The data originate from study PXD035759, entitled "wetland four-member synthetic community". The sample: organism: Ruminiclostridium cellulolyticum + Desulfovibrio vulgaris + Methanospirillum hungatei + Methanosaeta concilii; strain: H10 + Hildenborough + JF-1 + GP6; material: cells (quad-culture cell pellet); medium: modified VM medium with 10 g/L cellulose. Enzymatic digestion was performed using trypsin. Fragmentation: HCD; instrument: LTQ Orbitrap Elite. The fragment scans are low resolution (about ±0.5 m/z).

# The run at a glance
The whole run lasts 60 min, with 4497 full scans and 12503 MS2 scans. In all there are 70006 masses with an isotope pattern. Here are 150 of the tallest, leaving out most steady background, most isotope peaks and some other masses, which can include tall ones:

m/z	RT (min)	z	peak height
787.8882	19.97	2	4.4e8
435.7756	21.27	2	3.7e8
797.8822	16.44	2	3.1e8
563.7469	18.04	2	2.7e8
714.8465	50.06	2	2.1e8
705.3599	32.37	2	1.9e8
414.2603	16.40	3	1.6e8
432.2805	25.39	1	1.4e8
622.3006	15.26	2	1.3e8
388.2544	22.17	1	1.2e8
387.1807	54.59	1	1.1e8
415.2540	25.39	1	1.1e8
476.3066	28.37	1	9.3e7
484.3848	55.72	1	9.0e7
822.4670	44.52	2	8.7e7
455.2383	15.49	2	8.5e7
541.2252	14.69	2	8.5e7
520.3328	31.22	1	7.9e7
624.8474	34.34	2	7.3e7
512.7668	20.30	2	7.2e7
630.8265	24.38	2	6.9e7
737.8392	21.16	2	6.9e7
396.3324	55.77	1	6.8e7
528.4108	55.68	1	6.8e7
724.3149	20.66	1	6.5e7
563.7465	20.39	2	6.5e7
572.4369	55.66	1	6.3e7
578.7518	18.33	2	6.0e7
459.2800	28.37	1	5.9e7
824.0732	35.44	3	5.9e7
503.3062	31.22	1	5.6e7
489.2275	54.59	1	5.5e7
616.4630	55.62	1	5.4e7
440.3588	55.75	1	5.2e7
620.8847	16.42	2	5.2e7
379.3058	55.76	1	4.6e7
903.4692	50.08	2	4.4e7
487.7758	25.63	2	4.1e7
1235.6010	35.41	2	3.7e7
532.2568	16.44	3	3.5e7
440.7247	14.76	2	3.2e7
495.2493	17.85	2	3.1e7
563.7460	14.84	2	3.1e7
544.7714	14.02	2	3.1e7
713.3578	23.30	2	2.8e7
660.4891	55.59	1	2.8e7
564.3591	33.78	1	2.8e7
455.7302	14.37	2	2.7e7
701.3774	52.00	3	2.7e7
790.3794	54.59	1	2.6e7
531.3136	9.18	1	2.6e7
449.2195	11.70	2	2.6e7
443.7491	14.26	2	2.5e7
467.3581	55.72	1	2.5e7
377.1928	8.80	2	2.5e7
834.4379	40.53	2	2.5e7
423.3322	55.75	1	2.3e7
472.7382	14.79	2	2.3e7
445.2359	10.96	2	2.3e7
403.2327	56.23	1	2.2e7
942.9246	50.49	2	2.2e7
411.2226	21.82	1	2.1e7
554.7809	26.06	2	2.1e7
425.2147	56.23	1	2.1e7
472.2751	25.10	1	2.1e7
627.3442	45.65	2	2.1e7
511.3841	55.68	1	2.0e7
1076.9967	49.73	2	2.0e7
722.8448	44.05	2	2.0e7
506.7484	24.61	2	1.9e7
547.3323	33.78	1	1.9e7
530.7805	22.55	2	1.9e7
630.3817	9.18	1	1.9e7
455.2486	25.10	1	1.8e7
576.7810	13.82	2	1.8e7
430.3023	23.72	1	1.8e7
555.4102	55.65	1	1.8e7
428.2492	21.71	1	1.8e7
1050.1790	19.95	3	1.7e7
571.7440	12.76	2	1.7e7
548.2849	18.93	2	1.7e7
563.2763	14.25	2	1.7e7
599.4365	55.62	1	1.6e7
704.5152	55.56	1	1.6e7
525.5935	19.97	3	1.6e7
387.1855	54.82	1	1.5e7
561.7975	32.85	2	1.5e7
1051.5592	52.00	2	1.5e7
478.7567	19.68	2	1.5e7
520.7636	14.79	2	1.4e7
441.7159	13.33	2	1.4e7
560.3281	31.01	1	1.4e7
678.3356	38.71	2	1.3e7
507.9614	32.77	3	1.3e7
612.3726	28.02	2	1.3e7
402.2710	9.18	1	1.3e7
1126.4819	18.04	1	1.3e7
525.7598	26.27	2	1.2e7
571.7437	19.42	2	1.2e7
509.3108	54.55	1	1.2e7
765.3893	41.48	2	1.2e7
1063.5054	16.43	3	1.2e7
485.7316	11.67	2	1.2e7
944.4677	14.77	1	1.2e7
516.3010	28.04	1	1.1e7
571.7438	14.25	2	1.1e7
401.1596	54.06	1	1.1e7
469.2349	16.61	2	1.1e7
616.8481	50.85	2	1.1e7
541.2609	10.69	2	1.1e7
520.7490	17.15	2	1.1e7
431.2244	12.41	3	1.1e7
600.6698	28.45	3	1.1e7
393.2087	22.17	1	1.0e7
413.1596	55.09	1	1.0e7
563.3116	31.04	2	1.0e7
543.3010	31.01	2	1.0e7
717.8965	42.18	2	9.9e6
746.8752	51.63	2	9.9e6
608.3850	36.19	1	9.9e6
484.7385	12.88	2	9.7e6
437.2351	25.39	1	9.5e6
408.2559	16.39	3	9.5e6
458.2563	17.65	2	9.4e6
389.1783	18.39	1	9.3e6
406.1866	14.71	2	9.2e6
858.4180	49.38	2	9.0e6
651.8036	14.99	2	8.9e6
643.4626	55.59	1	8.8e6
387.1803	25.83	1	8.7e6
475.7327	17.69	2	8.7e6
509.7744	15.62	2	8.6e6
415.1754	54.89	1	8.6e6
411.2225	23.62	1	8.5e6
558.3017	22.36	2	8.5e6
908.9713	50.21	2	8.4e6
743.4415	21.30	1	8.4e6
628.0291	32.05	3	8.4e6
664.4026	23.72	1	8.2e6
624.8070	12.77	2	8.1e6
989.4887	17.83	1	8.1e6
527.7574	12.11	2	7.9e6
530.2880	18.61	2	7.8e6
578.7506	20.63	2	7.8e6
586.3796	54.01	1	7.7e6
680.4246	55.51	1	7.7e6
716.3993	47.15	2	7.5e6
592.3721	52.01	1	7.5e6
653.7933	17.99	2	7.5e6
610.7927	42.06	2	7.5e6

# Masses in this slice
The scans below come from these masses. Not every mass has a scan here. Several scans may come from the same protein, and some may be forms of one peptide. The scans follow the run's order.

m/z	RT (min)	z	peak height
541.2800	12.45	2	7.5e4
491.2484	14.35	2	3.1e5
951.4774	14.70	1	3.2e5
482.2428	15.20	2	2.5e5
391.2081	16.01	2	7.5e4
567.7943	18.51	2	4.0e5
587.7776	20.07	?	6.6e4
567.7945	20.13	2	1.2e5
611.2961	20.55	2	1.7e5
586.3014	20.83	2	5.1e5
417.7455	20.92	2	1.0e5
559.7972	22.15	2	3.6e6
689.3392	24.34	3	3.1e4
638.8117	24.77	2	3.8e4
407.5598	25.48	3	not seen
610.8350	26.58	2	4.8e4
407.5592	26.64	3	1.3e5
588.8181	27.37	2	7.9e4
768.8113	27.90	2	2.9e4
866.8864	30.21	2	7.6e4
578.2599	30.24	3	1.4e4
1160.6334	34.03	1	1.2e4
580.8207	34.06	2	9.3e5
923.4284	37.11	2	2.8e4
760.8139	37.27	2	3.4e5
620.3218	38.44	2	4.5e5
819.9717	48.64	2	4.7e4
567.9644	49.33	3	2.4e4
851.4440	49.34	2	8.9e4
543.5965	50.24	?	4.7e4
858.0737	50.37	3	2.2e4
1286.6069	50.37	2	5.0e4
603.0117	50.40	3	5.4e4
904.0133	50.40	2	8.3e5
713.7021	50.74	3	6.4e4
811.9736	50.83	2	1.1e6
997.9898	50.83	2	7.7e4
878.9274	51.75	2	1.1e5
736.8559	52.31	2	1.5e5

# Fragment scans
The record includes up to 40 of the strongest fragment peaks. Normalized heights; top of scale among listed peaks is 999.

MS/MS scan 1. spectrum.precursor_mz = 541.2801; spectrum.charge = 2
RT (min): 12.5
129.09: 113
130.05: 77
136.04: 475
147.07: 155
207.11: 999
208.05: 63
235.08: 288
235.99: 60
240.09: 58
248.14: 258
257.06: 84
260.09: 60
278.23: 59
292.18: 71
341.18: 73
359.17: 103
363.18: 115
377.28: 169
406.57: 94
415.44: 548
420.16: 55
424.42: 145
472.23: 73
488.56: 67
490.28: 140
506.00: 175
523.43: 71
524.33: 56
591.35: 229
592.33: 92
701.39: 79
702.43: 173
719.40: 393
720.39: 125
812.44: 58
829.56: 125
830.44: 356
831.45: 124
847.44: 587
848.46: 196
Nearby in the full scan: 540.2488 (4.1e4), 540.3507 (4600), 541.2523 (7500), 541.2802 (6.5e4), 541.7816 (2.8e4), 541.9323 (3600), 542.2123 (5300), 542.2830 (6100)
Annotation:
147.07,y1
248.14,y2
377.28,y3
490.28,y4
591.35,y5
719.40,y6
847.44,y7
424.42,y7^2
506.00,y8^2
235.08,b2
363.18,b3
129.09,y1-18
359.17,y3-18
472.23,y4-18
701.39,y6-18
702.43,y6-17
830.44,y7-17
415.44,y7-18^2
207.11,a2
136.04,Y immonium
720.39,y6 isotope
831.45,y7-17 isotope
848.46,y7 isotope
Match: AYQQTLETK
Certainty: 99%

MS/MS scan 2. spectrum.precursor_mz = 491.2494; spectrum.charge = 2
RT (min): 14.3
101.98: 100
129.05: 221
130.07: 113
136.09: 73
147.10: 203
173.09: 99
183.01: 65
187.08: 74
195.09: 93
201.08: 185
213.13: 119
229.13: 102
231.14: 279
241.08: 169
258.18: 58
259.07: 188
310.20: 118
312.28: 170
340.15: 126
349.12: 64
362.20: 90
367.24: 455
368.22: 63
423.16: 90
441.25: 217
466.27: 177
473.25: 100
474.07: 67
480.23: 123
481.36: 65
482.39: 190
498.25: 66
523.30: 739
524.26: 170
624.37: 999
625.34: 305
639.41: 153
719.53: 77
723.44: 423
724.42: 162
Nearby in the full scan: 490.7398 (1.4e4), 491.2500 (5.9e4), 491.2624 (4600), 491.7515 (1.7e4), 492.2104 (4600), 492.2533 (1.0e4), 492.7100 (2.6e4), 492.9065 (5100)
Annotation:
147.10,y1
310.20,y2
367.24,y3
466.27,y4
523.30,y5
624.37,y6
723.44,y7
362.20,y7^2
259.07,b2
129.05,y1-18
349.12,y3-18
241.08,b2-18
340.15,b3-18
441.25,b4-18
498.25,b5-18
101.98,a1
231.14,a2
482.39,parent-18^2
136.09,Y immonium
368.22,y3 isotope
524.26,y5 isotope
625.34,y6 isotope
724.42,y7 isotope
Match: EEVTGVGYK
Certainty: 99%

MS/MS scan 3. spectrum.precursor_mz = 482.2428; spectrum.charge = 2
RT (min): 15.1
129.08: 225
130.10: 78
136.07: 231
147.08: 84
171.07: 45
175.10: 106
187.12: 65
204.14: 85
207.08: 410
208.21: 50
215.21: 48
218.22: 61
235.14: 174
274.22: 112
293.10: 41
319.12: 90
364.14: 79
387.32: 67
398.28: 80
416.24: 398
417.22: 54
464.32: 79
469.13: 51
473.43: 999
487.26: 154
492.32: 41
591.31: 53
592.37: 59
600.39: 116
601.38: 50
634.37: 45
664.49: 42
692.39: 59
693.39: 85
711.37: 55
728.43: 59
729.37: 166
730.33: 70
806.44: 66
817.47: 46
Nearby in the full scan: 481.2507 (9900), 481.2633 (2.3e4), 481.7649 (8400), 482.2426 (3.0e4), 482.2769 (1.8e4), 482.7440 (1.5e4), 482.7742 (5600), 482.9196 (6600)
Annotation:
147.08,y1
204.14,y2
319.12,y3
416.24,y4
487.26,y5
600.39,y6
729.37,y7
235.14,b2
364.14,b3
817.47,b8
129.08,y1-18
187.12,y2-17
398.28,y4-18
711.37,y7-18
207.08,a2
473.43,parent-18^2
136.07,Y immonium
417.22,y4 isotope
601.38,y6 isotope
730.33,y7 isotope
Match: AYEIAPDGK
Certainty: 99%

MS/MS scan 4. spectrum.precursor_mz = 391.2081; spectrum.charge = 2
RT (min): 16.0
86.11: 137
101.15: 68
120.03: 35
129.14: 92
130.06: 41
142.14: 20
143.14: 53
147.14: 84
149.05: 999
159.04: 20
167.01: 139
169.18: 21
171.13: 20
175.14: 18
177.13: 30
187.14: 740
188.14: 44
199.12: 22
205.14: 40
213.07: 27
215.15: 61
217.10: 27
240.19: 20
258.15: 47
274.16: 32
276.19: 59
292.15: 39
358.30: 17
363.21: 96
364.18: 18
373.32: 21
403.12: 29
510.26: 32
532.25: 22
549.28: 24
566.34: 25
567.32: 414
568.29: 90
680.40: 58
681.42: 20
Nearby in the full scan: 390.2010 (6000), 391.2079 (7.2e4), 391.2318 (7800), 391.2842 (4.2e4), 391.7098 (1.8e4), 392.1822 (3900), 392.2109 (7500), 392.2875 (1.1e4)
Annotation:
147.14,y1
276.19,y2
363.21,y3
510.26,y4
567.32,y5
680.40,y6
215.15,b2
129.14,y1-18
258.15,y2-18
549.28,y5-18
187.14,a2
86.11,L/I immonium
120.03,F immonium
364.18,y3 isotope
568.29,y5 isotope
681.42,y6 isotope
Match: TLGFSEK
Certainty: 99%

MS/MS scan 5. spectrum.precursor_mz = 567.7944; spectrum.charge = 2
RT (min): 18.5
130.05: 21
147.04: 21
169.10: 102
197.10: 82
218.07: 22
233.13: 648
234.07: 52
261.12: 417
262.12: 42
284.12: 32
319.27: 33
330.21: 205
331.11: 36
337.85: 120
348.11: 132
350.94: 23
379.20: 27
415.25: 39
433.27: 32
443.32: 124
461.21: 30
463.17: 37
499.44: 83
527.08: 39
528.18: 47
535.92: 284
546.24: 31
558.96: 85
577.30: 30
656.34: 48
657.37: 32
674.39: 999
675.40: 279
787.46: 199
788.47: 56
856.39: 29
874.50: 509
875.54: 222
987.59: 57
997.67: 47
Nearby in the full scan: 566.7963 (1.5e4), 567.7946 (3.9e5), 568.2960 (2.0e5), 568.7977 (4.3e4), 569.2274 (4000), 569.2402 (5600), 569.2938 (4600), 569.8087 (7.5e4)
Annotation:
147.04,y1
218.07,y2
319.27,y3
463.17,y5
577.30,y6
674.39,y7
337.85,y7^2
787.46,y8
874.50,y9
987.59,y10
261.12,b2
348.11,b3
461.21,b4
130.05,y1-17
656.34,y7-18
856.39,y9-18
330.21,b3-18
443.32,b4-18
233.13,a2
433.27,a4
558.96,parent-18^2
675.40,y7 isotope
875.54,y9 isotope
Match: M[Oxidation]LSIPNGSTAK
Certainty: 99%

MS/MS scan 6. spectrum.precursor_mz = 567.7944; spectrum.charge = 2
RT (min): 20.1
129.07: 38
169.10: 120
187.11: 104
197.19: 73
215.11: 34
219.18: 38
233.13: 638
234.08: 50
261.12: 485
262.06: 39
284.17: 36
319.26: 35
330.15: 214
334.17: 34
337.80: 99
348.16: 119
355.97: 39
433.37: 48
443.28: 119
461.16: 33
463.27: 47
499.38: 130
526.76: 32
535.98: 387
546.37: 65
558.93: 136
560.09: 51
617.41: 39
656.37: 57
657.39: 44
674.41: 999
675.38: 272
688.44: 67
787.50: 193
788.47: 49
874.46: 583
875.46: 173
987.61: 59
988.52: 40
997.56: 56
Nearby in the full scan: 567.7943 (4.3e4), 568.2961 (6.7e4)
Same precursor as scan 5, but 2 min later. The peaks in common include scan 5's b4, y3, y5, y7, y7^2, y8, y9 and y10.
Annotation:
319.26,y3
463.27,y5
674.41,y7
337.80,y7^2
787.50,y8
874.46,y9
987.61,y10
261.12,b2
348.16,b3
461.16,b4
988.52,b10
129.07,y1-18
656.37,y7-18
330.15,b3-18
443.28,b4-18
233.13,a2
433.37,a4
558.93,parent-18^2
675.38,y7 isotope
875.46,y9 isotope
Match: M[Oxidation]LSIPNGSTAK
Certainty: 99%

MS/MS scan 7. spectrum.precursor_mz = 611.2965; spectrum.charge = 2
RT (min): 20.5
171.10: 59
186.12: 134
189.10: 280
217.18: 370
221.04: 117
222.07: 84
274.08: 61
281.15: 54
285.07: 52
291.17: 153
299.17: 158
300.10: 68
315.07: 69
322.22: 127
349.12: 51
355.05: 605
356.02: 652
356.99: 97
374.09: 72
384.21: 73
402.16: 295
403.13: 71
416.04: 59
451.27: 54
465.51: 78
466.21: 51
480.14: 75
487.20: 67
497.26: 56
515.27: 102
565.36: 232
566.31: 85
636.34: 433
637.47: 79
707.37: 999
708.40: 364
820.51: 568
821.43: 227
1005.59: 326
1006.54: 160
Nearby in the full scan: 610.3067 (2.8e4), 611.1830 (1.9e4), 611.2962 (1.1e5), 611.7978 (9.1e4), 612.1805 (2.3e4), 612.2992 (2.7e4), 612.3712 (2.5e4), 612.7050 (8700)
Annotation:
322.22,y2
451.27,y3
565.36,y4
636.34,y5
707.37,y6
820.51,y7
1005.59,y9
217.18,b2
274.08,b3
402.16,b4
515.27,b5
384.21,b4-18
497.26,b5-18
189.10,a2
374.09,a4
487.20,a5
403.13,b4 isotope
566.31,y4 isotope
637.47,y5 isotope
708.40,y6 isotope
821.43,y7 isotope
1006.54,y9 isotope
Match: SEGQIAANEFR
Certainty: 99%

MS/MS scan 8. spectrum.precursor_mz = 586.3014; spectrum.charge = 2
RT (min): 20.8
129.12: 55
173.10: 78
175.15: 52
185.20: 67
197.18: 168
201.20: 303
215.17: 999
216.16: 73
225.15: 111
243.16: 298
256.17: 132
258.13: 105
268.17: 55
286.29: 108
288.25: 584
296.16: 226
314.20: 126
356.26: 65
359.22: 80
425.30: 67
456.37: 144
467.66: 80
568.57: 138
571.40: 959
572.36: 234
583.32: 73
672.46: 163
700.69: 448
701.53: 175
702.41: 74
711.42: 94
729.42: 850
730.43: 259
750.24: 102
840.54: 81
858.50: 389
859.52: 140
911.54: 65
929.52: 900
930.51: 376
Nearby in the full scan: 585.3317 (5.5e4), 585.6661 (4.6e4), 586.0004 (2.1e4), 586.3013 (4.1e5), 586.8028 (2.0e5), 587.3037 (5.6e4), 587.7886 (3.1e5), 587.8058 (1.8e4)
Annotation:
175.15,y1
288.25,y2
571.40,y5
672.46,y6
729.42,y7
858.50,y8
929.52,y9
243.16,b2
314.20,b3
711.42,y7-18
356.26,y7-18^2
840.54,y8-18
911.54,y9-18
225.15,b2-18
296.16,b3-18
425.30,b4-18
583.32,b6-18
215.17,a2
286.29,a3 or y5^2
456.37,y4-18 or y9-18^2
572.36,y5 isotope
730.43,y7 isotope
859.52,y8 isotope
930.51,y9 isotope
Match: EIAQ[Deamidated]GTPADLR
Certainty: 99%

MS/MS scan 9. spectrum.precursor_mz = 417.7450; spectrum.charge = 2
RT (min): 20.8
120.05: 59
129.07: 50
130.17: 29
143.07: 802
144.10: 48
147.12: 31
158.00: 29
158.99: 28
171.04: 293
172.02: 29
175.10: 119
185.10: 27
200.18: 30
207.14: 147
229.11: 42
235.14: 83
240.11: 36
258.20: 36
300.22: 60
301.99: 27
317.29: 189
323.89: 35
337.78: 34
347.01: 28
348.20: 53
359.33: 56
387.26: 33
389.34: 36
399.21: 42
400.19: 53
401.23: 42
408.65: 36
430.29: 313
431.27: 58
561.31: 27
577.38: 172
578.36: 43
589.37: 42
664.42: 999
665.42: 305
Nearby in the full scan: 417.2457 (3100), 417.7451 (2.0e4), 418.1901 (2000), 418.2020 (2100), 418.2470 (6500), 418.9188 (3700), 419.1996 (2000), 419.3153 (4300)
Annotation:
175.10,y1
317.29,y3
430.29,y4
577.38,y5
664.42,y6
171.04,b2
258.20,b3
589.37,b6
229.11,y2-17
300.22,y3-17
240.11,b3-18
387.26,b4-18
143.07,a2
120.05,F immonium
431.27,y4 isotope
578.36,y5 isotope
665.42,y6 isotope
Match: AVSFIAAR
Certainty: 99%

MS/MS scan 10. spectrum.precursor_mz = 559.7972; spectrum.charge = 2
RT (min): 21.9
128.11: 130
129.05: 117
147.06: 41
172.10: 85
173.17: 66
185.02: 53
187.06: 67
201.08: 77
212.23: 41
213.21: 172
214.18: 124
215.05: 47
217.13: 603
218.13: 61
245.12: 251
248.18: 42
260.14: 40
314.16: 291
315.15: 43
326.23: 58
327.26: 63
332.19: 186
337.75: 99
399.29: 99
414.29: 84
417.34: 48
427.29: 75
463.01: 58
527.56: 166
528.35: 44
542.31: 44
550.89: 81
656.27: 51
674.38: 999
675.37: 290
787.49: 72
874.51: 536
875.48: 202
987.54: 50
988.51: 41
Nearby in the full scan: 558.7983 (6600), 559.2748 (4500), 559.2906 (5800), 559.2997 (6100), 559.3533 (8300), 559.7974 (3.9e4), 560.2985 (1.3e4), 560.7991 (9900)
Compared with scan 5, the neutral mass is about 15.99 Da lighter. The peaks in common include scan 5's y1, y7, y7^2, y8, y9 and y10. Shifted by that mass: scan 5's b2 to 245.12, b3 to 332.19.
Annotation:
147.06,y1
674.38,y7
337.75,y7^2
787.49,y8
874.51,y9
987.54,y10
245.12,b2
332.19,b3
542.31,b5
201.08,y2-17
314.16,b3-18
427.29,b4-18
217.13,a2
417.34,a4
550.89,parent-18^2
675.37,y7 isotope
875.48,y9 isotope
Match: MLSIPNGSTAK
Certainty: 99%

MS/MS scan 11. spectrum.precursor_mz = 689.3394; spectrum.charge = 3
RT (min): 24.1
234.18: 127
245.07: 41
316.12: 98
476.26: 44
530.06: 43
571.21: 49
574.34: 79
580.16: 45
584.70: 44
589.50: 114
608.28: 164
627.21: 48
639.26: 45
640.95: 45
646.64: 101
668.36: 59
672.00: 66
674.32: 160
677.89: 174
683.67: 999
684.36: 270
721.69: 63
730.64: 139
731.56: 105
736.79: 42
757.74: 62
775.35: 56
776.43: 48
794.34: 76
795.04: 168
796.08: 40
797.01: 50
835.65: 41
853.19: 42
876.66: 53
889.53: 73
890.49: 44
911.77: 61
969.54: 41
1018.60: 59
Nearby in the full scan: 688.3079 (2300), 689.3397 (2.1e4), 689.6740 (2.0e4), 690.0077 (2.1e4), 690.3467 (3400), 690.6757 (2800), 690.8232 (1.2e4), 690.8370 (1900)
Annotation:
234.18,y2
775.35,y7
889.53,y8
1018.60,y9
674.32,y12^2
911.77,y16^2
608.28,y16^3
245.07,b2
316.12,b3
853.19,b15^2
589.50,y5 or b10^2
646.64,b11^2 or y17^3
730.64,y13^2 or b13-18^2
683.67,parent-18^3
890.49,y8 isotope
Match: EDAYKIAEKENGENLQSK
Certainty: 99%

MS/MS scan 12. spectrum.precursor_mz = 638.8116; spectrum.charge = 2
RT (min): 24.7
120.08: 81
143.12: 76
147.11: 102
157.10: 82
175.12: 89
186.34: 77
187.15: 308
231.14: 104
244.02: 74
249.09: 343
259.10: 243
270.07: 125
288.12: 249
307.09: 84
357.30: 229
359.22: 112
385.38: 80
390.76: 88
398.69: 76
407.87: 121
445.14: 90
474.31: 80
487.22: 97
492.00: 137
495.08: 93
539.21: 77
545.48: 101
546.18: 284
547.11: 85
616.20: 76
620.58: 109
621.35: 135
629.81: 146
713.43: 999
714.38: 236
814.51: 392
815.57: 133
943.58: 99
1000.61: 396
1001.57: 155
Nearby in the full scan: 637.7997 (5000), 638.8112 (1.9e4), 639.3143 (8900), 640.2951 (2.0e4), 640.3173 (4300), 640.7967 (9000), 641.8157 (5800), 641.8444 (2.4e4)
Annotation:
175.12,y1
288.12,y2
359.22,y3
487.22,y4
616.20,y5
713.43,y6
357.30,y6^2
814.51,y7
407.87,y7^2
943.58,y8
1000.61,y9
157.10,y1-18
398.69,y7-18^2
492.00,y9-18^2
259.10,b2-18
445.14,b4-18
546.18,b5-18
249.09,a2
629.81,parent-18^2
120.08,F immonium
547.11,b5-18 isotope
714.38,y6 isotope
815.57,y7 isotope
1001.57,y9 isotope
Match: EFGETPEQAIR
Certainty: 99%

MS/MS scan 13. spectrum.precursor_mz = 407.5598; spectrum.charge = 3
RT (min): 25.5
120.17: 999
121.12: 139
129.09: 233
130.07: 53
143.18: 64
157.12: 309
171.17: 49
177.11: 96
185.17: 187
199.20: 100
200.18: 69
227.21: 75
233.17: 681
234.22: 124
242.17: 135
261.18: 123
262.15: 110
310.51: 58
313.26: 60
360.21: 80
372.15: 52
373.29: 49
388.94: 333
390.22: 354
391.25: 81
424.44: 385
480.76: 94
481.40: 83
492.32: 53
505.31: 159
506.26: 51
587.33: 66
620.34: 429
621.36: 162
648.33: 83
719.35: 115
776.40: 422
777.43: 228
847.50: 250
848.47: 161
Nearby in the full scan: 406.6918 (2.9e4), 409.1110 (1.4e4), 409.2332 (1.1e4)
Annotation:
390.22,y3
505.31,y4
620.34,y5
719.35,y6
360.21,y6^2
776.40,y7
388.94,y7^2
847.50,y8
424.44,y8^2
480.76,y9^2
261.18,b2
129.09,y1-18
233.17,a2
120.17,F immonium
391.25,y3 isotope
506.26,y4 isotope
621.36,y5 isotope
777.43,y7 isotope
848.47,y8 isotope
Match: FILAGVDDSRK
Certainty: 99%

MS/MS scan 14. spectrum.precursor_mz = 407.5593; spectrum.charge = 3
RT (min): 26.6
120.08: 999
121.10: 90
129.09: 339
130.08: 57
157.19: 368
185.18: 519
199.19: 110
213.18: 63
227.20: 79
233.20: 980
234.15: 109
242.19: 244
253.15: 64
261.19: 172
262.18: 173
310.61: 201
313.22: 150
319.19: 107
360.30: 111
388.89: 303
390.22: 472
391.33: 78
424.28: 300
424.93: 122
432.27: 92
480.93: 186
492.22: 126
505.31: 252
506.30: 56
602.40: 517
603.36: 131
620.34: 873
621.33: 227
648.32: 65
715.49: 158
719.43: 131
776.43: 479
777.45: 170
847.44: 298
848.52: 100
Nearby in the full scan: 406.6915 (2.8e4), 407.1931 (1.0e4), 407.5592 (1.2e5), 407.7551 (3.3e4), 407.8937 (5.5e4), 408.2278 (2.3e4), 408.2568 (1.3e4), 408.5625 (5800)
The same precursor as scan 13. Recurring here: that scan's y5, y6, y6^2, y7, y7^2, y8, y8^2 and y9^2.
Annotation:
390.22,y3
505.31,y4
253.15,y4^2
620.34,y5
310.61,y5^2
719.43,y6
360.30,y6^2
776.43,y7
388.89,y7^2
847.44,y8
424.28,y8^2
480.93,y9^2
261.19,b2
129.09,y1-18
233.20,a2
120.08,F immonium
391.33,y3 isotope
506.30,y4 isotope
621.33,y5 isotope
777.45,y7 isotope
848.52,y8 isotope
Match: FILAGVDDSRK
Certainty: 99%

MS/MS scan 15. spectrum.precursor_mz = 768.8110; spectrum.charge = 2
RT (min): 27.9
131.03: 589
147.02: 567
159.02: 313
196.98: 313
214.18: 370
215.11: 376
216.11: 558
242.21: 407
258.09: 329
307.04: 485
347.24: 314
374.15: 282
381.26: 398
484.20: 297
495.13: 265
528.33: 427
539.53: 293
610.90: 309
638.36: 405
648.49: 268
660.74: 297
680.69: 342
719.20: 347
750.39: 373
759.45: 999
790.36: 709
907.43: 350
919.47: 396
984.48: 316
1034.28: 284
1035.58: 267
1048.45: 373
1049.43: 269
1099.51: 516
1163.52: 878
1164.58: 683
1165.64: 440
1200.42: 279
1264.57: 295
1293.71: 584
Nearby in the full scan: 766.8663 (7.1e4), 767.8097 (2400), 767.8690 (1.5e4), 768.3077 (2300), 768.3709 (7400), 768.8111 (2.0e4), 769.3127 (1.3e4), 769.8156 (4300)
Annotation:
147.02,y1
381.26,y3
528.33,y4
790.36,y6
919.47,y7
1048.45,y8
1163.52,y9
1264.57,y10
159.02,b2
374.15,b4
131.03,a2
1049.43,y8 isotope
1164.58,y9 isotope
Match: SANTDEEDM[Oxidation]FSFK
Certainty: 99%

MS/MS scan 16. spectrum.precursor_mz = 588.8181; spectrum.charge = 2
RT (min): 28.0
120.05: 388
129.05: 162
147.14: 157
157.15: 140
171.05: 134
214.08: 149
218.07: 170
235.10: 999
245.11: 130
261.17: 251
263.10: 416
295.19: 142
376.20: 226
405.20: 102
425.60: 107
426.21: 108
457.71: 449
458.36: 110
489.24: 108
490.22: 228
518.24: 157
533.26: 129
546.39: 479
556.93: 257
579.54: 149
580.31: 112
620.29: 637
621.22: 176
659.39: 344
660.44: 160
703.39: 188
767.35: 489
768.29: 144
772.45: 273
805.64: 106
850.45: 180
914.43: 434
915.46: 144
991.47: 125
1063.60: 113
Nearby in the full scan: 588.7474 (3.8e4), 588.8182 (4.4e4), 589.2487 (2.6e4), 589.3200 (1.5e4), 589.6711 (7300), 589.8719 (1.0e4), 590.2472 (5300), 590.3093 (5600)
Annotation:
147.14,y1
261.17,y2
376.20,y3
489.24,y4
546.39,y5
659.39,y6
772.45,y7
1063.60,y10
171.05,b2
405.20,b4
518.24,b5
129.05,y1-18
660.44,y6 isotope
Match: LGSM[Oxidation]IIGIDNK
Certainty: 99%

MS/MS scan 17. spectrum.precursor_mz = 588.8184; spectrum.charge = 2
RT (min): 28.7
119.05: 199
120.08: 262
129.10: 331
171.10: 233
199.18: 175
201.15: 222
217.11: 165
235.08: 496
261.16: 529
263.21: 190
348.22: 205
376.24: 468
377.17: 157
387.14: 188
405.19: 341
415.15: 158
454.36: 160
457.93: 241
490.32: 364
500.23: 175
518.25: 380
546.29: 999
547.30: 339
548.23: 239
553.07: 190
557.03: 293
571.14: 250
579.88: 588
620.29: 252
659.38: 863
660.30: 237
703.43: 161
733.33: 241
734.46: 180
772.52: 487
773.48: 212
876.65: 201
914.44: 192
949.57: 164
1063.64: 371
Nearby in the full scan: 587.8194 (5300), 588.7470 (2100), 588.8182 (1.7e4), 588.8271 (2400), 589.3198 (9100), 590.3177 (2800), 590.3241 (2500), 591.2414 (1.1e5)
The same precursor as scan 16. Recurring here: that scan's b4, b5, y2, y3, y5, y6, y7 and y10.
Annotation:
261.16,y2
376.24,y3
546.29,y5
659.38,y6
772.52,y7
1063.64,y10
171.10,b2
405.19,b4
518.25,b5
129.10,y1-18
387.14,b4-18
500.23,b5-18
579.88,parent-18^2
547.30,y5 isotope
660.30,y6 isotope
773.48,y7 isotope
Match: LGSM[Oxidation]IIGIDNK
Certainty: 99%

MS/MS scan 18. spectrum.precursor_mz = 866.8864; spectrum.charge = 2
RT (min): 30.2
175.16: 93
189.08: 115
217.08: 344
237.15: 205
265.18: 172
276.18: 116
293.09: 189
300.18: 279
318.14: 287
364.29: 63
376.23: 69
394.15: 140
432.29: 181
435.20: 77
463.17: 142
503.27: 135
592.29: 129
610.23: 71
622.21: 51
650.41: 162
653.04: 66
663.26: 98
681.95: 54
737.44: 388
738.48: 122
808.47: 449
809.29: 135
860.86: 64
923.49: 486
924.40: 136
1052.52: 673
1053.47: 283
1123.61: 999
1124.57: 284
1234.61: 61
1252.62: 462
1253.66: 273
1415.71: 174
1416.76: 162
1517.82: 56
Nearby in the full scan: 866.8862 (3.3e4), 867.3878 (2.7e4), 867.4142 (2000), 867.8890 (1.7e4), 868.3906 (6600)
Annotation:
175.16,y1
276.18,y2
432.29,y4
503.27,y5
650.41,y6
737.44,y7
808.47,y8
923.49,y9
1052.52,y10
1123.61,y11
1252.62,y12
1415.71,y13
217.08,b2
318.14,b3
610.23,b5
1234.61,y12-18
300.18,b3-18
463.17,b4-18
592.29,b5-18
663.26,b6-18
189.08,a2
738.48,y7 isotope
809.29,y8 isotope
924.40,y9 isotope
1053.47,y10 isotope
1124.57,y11 isotope
1253.66,y12 isotope
1416.76,y13 isotope
Match: SETYEAEDASFAGVTR
Certainty: 99%

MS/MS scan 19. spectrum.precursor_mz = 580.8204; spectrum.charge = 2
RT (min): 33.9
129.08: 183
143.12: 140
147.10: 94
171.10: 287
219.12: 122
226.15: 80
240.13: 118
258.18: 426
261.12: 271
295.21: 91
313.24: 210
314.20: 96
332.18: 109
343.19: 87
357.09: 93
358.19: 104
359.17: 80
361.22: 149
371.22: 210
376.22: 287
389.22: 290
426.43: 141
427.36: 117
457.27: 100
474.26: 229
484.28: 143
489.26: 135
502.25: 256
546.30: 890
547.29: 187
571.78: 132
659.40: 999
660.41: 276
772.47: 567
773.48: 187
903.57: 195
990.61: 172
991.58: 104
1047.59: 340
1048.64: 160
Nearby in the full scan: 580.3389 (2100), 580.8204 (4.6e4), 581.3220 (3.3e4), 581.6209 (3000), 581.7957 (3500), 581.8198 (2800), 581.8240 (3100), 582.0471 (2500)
Compared with scan 16, the neutral mass is about 16.00 Da lighter. Recurring here: that scan's b2, y1, y2, y3, y4, y5, y6 and y7. Shifted by that mass: that scan's b4 to 389.22, b5 to 502.25, y10 to 1047.59.
Annotation:
147.10,y1
261.12,y2
376.22,y3
489.26,y4
546.30,y5
659.40,y6
772.47,y7
903.57,y8
990.61,y9
1047.59,y10
171.10,b2
258.18,b3
389.22,b4
502.25,b5
129.08,y1-18
358.19,y3-18
240.13,b3-18
371.22,b4-18
484.28,b5-18
143.12,a2
361.22,a4
474.26,a5
571.78,parent-18^2
547.29,y5 isotope
660.41,y6 isotope
773.48,y7 isotope
991.58,y9 isotope
1048.64,y10 isotope
Match: LGSMIIGIDNK
Certainty: 99%

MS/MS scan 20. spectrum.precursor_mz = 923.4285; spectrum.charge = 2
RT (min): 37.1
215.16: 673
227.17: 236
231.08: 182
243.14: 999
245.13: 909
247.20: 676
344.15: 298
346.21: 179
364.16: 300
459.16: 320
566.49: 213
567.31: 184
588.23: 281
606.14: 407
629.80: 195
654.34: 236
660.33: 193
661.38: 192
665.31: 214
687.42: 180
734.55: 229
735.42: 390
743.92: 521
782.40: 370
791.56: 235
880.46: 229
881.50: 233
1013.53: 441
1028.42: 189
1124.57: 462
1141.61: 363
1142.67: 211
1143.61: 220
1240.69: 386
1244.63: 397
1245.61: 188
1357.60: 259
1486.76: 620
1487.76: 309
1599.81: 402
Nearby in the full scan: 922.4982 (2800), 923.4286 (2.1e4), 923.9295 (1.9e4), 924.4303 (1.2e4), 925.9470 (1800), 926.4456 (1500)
Annotation:
247.20,y2
1013.53,y9
1141.61,y10
1240.69,y11
243.14,b2
344.15,b3
459.16,b4
1357.60,b12
1486.76,b13
743.92,b13^2
1599.81,b14
1124.57,y10-17
588.23,b5-18
687.42,b6-18
791.56,b14-18^2
215.16,a2
1143.61,a10
1142.67,y10 isotope
1487.76,b13 isotope
Match: LETDFVQSNHEGEIID
Certainty: 99%

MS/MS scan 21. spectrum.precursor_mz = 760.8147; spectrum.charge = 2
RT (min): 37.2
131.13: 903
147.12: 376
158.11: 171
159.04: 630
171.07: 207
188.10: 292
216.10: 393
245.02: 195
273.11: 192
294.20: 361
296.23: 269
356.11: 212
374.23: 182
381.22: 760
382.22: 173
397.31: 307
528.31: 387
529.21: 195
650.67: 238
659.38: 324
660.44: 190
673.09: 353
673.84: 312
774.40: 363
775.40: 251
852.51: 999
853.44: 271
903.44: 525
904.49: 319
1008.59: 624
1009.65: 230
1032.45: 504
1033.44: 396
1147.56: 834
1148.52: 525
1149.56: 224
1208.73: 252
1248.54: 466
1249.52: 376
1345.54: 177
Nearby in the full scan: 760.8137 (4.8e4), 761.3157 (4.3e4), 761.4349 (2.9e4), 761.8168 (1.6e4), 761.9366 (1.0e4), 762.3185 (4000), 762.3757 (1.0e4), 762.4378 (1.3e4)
Compared with scan 15, this peptide measures about 15.99 Da lighter. Shared peaks include scan 15's b2, b4, y1, y3 and y4. Shifted by that mass: that scan's y6 to 774.40, y7 to 903.44, y8 to 1032.45, y9 to 1147.56, y10 to 1248.54.
Annotation:
147.12,y1
294.20,y2
381.22,y3
528.31,y4
659.38,y5
774.40,y6
903.44,y7
1032.45,y8
1147.56,y9
1248.54,y10
159.04,b2
273.11,b3
374.23,b4
1345.54,y11-17
356.11,b4-18
131.13,a2
245.02,a3
382.22,y3 isotope
904.49,y7 isotope
1033.44,y8 isotope
1148.52,y9 isotope
1249.52,y10 isotope
Match: SANTDEEDMFSFK
Certainty: 99%

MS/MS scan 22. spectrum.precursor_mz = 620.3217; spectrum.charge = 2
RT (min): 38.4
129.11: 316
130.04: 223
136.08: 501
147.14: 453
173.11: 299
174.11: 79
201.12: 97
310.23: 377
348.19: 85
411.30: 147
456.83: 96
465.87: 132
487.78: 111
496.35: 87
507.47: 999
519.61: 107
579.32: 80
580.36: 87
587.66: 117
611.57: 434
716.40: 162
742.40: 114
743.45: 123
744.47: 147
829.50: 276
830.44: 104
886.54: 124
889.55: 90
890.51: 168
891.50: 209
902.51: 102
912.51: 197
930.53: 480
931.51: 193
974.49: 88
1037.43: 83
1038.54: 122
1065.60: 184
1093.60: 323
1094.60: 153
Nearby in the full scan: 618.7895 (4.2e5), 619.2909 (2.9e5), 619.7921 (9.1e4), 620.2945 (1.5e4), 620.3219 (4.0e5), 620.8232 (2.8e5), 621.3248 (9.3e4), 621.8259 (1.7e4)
Annotation:
147.14,y1
310.23,y2
411.30,y3
744.47,y6
507.47,y8^2
496.35,b4
716.40,b6
829.50,b7
930.53,b8
465.87,b8^2
1093.60,b9
129.11,y1-18
912.51,b8-18
902.51,a8
1065.60,a9
611.57,parent-18^2
136.08,Y immonium
830.44,b7 isotope
931.51,b8 isotope
1094.60,b9 isotope
Match: [Gln->pyro-Glu]-QDLRGYLTYK
Certainty: 99%

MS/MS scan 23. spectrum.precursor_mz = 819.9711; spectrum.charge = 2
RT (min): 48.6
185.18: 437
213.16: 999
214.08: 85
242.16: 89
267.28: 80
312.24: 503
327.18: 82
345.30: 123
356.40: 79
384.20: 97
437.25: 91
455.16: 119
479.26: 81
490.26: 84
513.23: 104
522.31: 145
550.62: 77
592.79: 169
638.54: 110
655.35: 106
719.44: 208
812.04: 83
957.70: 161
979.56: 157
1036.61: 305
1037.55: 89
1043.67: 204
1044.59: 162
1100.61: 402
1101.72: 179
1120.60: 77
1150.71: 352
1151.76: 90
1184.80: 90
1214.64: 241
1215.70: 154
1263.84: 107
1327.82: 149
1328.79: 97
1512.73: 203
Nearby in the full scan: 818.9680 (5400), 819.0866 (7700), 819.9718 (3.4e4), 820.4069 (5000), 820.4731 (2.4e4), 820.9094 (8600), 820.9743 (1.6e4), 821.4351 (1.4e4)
Annotation:
345.30,y3
719.44,y6
1043.67,y9
1100.61,y10
550.62,y10^2
1214.64,y11
1327.82,y12
213.16,b2
312.24,b3
327.18,y3-18
185.18,a2
522.31,b5-17 or y9^2
1044.59,y9 isotope
1101.72,y10 isotope
1215.70,y11 isotope
1328.79,y12 isotope
Match: VLVINGPNLNM[Oxidation]LGIR
Certainty: 99%

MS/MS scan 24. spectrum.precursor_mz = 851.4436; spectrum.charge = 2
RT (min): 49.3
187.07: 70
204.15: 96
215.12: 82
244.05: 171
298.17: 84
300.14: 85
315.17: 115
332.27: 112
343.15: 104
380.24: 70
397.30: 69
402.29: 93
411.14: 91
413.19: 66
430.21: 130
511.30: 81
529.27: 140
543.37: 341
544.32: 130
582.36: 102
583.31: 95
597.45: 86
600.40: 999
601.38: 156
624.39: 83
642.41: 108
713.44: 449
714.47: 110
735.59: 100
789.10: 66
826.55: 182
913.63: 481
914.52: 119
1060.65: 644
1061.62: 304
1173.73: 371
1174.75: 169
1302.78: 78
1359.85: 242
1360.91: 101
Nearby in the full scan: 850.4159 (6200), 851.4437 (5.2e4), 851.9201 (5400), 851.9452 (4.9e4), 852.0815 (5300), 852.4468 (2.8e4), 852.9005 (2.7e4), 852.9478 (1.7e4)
Annotation:
204.15,y2
332.27,y4
543.37,y6
600.40,y7
713.44,y8
826.55,y9
913.63,y10
1060.65,y11
1173.73,y12
1302.78,y13
1359.85,y14
215.12,b2
343.15,b3
529.27,b5
642.41,b6
582.36,y7-18
735.59,y15-18^2
511.30,b5-18
624.39,b6-18
315.17,a3 or y4-17
544.32,y6 isotope
601.38,y7 isotope
714.47,y8 isotope
914.52,y10 isotope
1061.62,y11 isotope
1174.75,y12 isotope
1360.91,y14 isotope
Match: VN[Deamidated]QGEIFSLLGPNGAGK
Certainty: 95%

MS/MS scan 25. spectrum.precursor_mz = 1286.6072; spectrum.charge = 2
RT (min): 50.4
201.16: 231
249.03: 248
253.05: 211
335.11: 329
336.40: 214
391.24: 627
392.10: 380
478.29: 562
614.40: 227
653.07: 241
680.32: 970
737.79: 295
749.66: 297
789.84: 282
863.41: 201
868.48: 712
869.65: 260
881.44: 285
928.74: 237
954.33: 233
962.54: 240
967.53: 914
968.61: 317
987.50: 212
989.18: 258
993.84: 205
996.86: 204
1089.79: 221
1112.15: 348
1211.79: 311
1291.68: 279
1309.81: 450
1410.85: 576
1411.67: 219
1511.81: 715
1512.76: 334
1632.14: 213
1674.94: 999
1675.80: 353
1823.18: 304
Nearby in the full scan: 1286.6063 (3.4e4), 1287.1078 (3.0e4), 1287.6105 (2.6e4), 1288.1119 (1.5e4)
Annotation:
391.24,y3
478.29,y4
680.32,y6
868.48,y8
967.53,y9
1309.81,y12
1410.85,y13
1511.81,y14
1674.94,y15
1291.68,y12-18
881.44,b8-17
201.16,a2
869.65,y8 isotope
968.61,y9 isotope
1411.67,y13 isotope
1512.76,y14 isotope
1675.80,y15 isotope
Match: DIYGNSTFYTTENVVSTTTSPFK
Certainty: 90%

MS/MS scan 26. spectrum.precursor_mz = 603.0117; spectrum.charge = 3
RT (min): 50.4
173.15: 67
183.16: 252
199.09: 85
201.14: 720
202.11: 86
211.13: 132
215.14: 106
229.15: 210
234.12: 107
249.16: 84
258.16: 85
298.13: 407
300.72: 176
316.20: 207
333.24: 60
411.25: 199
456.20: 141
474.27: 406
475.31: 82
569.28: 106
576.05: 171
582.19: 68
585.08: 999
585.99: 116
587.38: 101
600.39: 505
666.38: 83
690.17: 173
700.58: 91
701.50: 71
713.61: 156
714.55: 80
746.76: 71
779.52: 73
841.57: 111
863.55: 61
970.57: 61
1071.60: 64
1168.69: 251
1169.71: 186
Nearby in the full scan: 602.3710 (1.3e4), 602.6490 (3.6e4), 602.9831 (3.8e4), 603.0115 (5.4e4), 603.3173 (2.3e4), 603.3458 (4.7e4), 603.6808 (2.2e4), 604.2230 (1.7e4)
Annotation:
234.12,y2
333.24,y3
600.39,y6
300.72,y6^2
713.61,y7
841.57,y8
970.57,y9
1071.60,y10
1168.69,y11
585.08,y11^2
690.17,y13^2
746.76,y14^2
229.15,b2
316.20,b3
215.14,b4^2
576.05,y11-18^2
211.13,b2-18
298.13,b3-18
411.25,b4-18
201.14,a2
714.55,y7 isotope
1169.71,y11 isotope
Match: DISIPIPTEQLPAVVSK
Certainty: 99%

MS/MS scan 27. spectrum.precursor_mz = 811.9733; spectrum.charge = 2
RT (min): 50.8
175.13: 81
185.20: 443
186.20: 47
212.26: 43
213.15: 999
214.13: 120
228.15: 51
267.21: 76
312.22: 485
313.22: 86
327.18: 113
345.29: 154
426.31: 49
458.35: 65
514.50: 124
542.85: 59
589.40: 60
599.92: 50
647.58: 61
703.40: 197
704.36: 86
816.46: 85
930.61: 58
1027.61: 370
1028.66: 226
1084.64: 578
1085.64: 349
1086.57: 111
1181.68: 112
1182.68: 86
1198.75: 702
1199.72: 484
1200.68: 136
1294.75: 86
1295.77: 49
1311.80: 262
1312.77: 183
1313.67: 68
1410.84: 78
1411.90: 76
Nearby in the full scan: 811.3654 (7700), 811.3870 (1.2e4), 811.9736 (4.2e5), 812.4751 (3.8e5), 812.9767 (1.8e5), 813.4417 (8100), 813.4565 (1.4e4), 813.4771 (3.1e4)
Against scan 23, the neutral mass is about 16.00 Da lighter. Shared peaks include that scan's b2, b3 and y3. Moved by the same mass, divided by the ion's charge: scan 23's y6 to 703.40, y9 to 1027.61, y10 to 1084.64, y10^2 to 542.85, y11 to 1198.75.
Annotation:
175.13,y1
345.29,y3
458.35,y4
589.40,y5
703.40,y6
816.46,y7
930.61,y8
1027.61,y9
514.50,y9^2
1084.64,y10
542.85,y10^2
1198.75,y11
599.92,y11^2
1311.80,y12
1410.84,y13
213.15,b2
312.22,b3
327.18,y3-18
1181.68,y11-17
1294.75,y12-17
185.20,a2
704.36,y6 isotope
1028.66,y9 isotope
1085.64,y10 isotope
1182.68,y11-17 isotope
1199.72,y11 isotope
1295.77,y12-17 isotope
1312.77,y12 isotope
1411.90,y13 isotope
Match: VLVINGPNLNMLGIR
Certainty: 99%

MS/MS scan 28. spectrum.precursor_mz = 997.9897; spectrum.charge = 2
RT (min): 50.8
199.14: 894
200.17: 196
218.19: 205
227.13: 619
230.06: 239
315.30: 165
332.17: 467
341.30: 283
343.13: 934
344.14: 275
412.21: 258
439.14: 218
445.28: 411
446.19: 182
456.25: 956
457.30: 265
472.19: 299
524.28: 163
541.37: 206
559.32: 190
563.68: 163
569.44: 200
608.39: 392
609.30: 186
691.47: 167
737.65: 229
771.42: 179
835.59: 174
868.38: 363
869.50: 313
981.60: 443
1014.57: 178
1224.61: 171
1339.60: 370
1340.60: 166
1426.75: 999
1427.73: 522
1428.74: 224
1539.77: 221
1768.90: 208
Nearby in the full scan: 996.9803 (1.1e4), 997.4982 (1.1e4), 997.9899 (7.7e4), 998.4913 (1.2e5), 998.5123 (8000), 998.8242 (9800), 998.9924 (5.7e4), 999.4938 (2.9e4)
Annotation:
218.19,y2
332.17,y3
445.28,y4
608.39,y5
737.65,y6
868.38,y7
981.60,y8
1224.61,y10
1339.60,y11
1426.75,y12
1539.77,y13
1768.90,y15
227.13,b2
341.30,b3
456.25,b4
569.44,b5
771.42,b7
1014.57,b9
315.30,y3-17
439.14,b4-17
199.14,a2
541.37,a5
457.30,b4 isotope
609.30,y5 isotope
1340.60,y11 isotope
1427.73,y12 isotope
Match: IINDLSDNEIMEYLNAK
Certainty: 99%

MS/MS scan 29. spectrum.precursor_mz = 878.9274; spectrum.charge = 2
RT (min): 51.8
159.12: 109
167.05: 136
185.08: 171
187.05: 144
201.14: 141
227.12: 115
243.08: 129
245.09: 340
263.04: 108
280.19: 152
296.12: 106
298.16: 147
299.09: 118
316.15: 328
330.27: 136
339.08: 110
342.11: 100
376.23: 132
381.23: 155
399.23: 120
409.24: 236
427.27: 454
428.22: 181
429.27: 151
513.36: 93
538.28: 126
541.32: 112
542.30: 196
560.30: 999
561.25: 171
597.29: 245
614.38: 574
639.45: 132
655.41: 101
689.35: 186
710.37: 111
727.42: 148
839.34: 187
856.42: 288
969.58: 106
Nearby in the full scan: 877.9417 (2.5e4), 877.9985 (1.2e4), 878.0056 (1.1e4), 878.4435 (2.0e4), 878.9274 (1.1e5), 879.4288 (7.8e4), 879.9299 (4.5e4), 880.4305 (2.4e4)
Annotation:
263.04,y2
376.23,y3
560.30,y5
689.35,y6
187.05,b2
316.15,b3
429.27,b4
614.38,b6
727.42,b7
856.42,b8
969.58,b9
245.09,y2-18
542.30,y5-18
298.16,b3-18
597.29,b6-17
710.37,b7-17
839.34,b8-17
159.12,a2
561.25,y5 isotope
Match: DAELNAIEIVEPSLED
Certainty: 99%

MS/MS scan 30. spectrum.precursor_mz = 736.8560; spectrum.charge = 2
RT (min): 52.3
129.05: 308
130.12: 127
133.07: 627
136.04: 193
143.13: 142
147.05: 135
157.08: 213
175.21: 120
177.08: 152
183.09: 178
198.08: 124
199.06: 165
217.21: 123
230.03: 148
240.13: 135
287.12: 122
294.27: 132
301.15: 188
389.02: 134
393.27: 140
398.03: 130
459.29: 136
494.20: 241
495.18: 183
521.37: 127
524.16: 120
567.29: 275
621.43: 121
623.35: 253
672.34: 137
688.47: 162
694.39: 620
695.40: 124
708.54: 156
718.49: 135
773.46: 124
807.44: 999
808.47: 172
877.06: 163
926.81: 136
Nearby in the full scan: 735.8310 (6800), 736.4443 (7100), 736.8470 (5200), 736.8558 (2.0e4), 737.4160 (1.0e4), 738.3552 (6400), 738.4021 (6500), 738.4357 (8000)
Annotation: none made
Match: none found

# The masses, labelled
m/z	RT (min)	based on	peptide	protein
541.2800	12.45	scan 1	AYQQTLETK	Uncharacterized protein (B8I1J0)
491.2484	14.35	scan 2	EEVTGVGYK	Uncharacterized protein (B8I4L7)
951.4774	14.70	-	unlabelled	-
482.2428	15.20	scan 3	AYEIAPDGK	Carbohydrate binding family 6 (B8I0X3)
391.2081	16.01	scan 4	TLGFSEK	Uncharacterized protein (B8I4L7)
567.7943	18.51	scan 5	M[Oxidation]LSIPNGSTAK	Uncharacterized protein (B8I1J0)
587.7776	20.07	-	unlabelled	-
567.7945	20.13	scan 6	M[Oxidation]LSIPNGSTAK	Uncharacterized protein (B8I1J0)
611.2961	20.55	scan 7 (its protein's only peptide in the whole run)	SEGQIAANEFR	rpsA (rests on one peptide)
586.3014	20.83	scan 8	EIAQ[Deamidated]GTPADLR	ABC transporter related (B8I0Z5)
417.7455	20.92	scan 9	AVSFIAAR	Carbohydrate binding family 6 (B8I0X3)
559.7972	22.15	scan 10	MLSIPNGSTAK	Uncharacterized protein (B8I1J0)
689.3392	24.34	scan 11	EDAYKIAEKENGENLQSK	Uncharacterized protein (B8I4L7)
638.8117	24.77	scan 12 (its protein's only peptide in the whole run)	EFGETPEQAIR	Radical SAM domain protein (B8I5F0) (rests on one peptide)
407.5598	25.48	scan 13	FILAGVDDSRK	ABC transporter related (B8I0Z5)
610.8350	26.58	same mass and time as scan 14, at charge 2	FILAGVDDSRK	ABC transporter related (B8I0Z5)
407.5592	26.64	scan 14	FILAGVDDSRK	ABC transporter related (B8I0Z5)
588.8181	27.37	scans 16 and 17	LGSM[Oxidation]IIGIDNK	ABC3 transporter permease C-terminal domain-containing protein (B8I8J5)
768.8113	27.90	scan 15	SANTDEEDM[Oxidation]FSFK	ABC3 transporter permease C-terminal domain-containing protein (B8I8J5)
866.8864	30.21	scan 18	SETYEAEDASFAGVTR	Carbohydrate binding family 6 (B8I0X3)
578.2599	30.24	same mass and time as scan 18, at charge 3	SETYEAEDASFAGVTR	Carbohydrate binding family 6 (B8I0X3)
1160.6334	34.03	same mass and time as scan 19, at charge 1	LGSMIIGIDNK	ABC3 transporter permease C-terminal domain-containing protein (B8I8J5)
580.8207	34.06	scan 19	LGSMIIGIDNK	ABC3 transporter permease C-terminal domain-containing protein (B8I8J5)
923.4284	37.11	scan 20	LETDFVQSNHEGEIID	aroQ
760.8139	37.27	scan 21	SANTDEEDMFSFK	ABC3 transporter permease C-terminal domain-containing protein (B8I8J5)
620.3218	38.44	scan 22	[Gln->pyro-Glu]-QDLRGYLTYK	Uncharacterized protein (B8I4L7)
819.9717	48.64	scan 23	VLVINGPNLNM[Oxidation]LGIR	aroQ
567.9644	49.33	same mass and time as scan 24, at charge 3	VN[Deamidated]QGEIFSLLGPNGAGK	ABC transporter related (B8I0Z5)
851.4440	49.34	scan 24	VN[Deamidated]QGEIFSLLGPNGAGK	ABC transporter related (B8I0Z5)
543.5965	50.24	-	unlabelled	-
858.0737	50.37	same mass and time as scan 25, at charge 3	DIYGNSTFYTTENVVSTTTSPFK	Uncharacterized protein (B8I4L7)
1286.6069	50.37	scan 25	DIYGNSTFYTTENVVSTTTSPFK	Uncharacterized protein (B8I4L7)
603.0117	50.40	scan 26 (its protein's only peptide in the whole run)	DISIPIPTEQLPAVVSK	Transcriptional regulator, MerR family (B8I749) (rests on one peptide)
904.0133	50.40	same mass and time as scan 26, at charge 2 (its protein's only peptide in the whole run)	DISIPIPTEQLPAVVSK	Transcriptional regulator, MerR family (B8I749) (rests on one peptide)
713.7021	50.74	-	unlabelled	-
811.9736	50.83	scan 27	VLVINGPNLNMLGIR	aroQ
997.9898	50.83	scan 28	IINDLSDNEIMEYLNAK	Uncharacterized protein (B8I4L7)
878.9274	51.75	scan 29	DAELNAIEIVEPSLED	ABC transporter related (B8I0Z5)
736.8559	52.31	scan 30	unlabelled	-

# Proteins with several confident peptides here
- Scans 1, 5, 6 and 10: 2 peptides of Uncharacterized protein (Ccel_3336, B8I1J0). These scans cover residues 40-48 and 65-75 of its 352 residues.
- Scans 2, 4, 11, 22, 25 and 28: 6 peptides of Uncharacterized protein (Ccel_0183, B8I4L7). These scans cover residues 44-67, 104-121, 212-243 and 264-273 of its 334 residues.
- Scans 3, 9 and 18: 3 peptides of Carbohydrate binding family 6 (Ccel_3240, B8I0X3). These scans cover residues 365-380, 1906-1913 and 1942-1950 of its 2073 residues.
- Scans 8, 13, 14, 24 and 29: 4 peptides of ABC transporter related (Ccel_3262, B8I0Z5). These scans cover residues 27-43, 214-224, 264-274 and 287-302 of its 320 residues.
- Scans 15, 16, 17, 19 and 21: 2 peptides of ABC3 transporter permease C-terminal domain-containing protein (Ccel_0856, B8I8J5). These scans cover residues 62-74 and 121-131 of its 417 residues.
- Scans 20, 23 and 27: 2 peptides of 3-dehydroquinate dehydratase (aroQ, B8I3C9). These scans cover residues 4-18 and 44-59 of its 142 residues.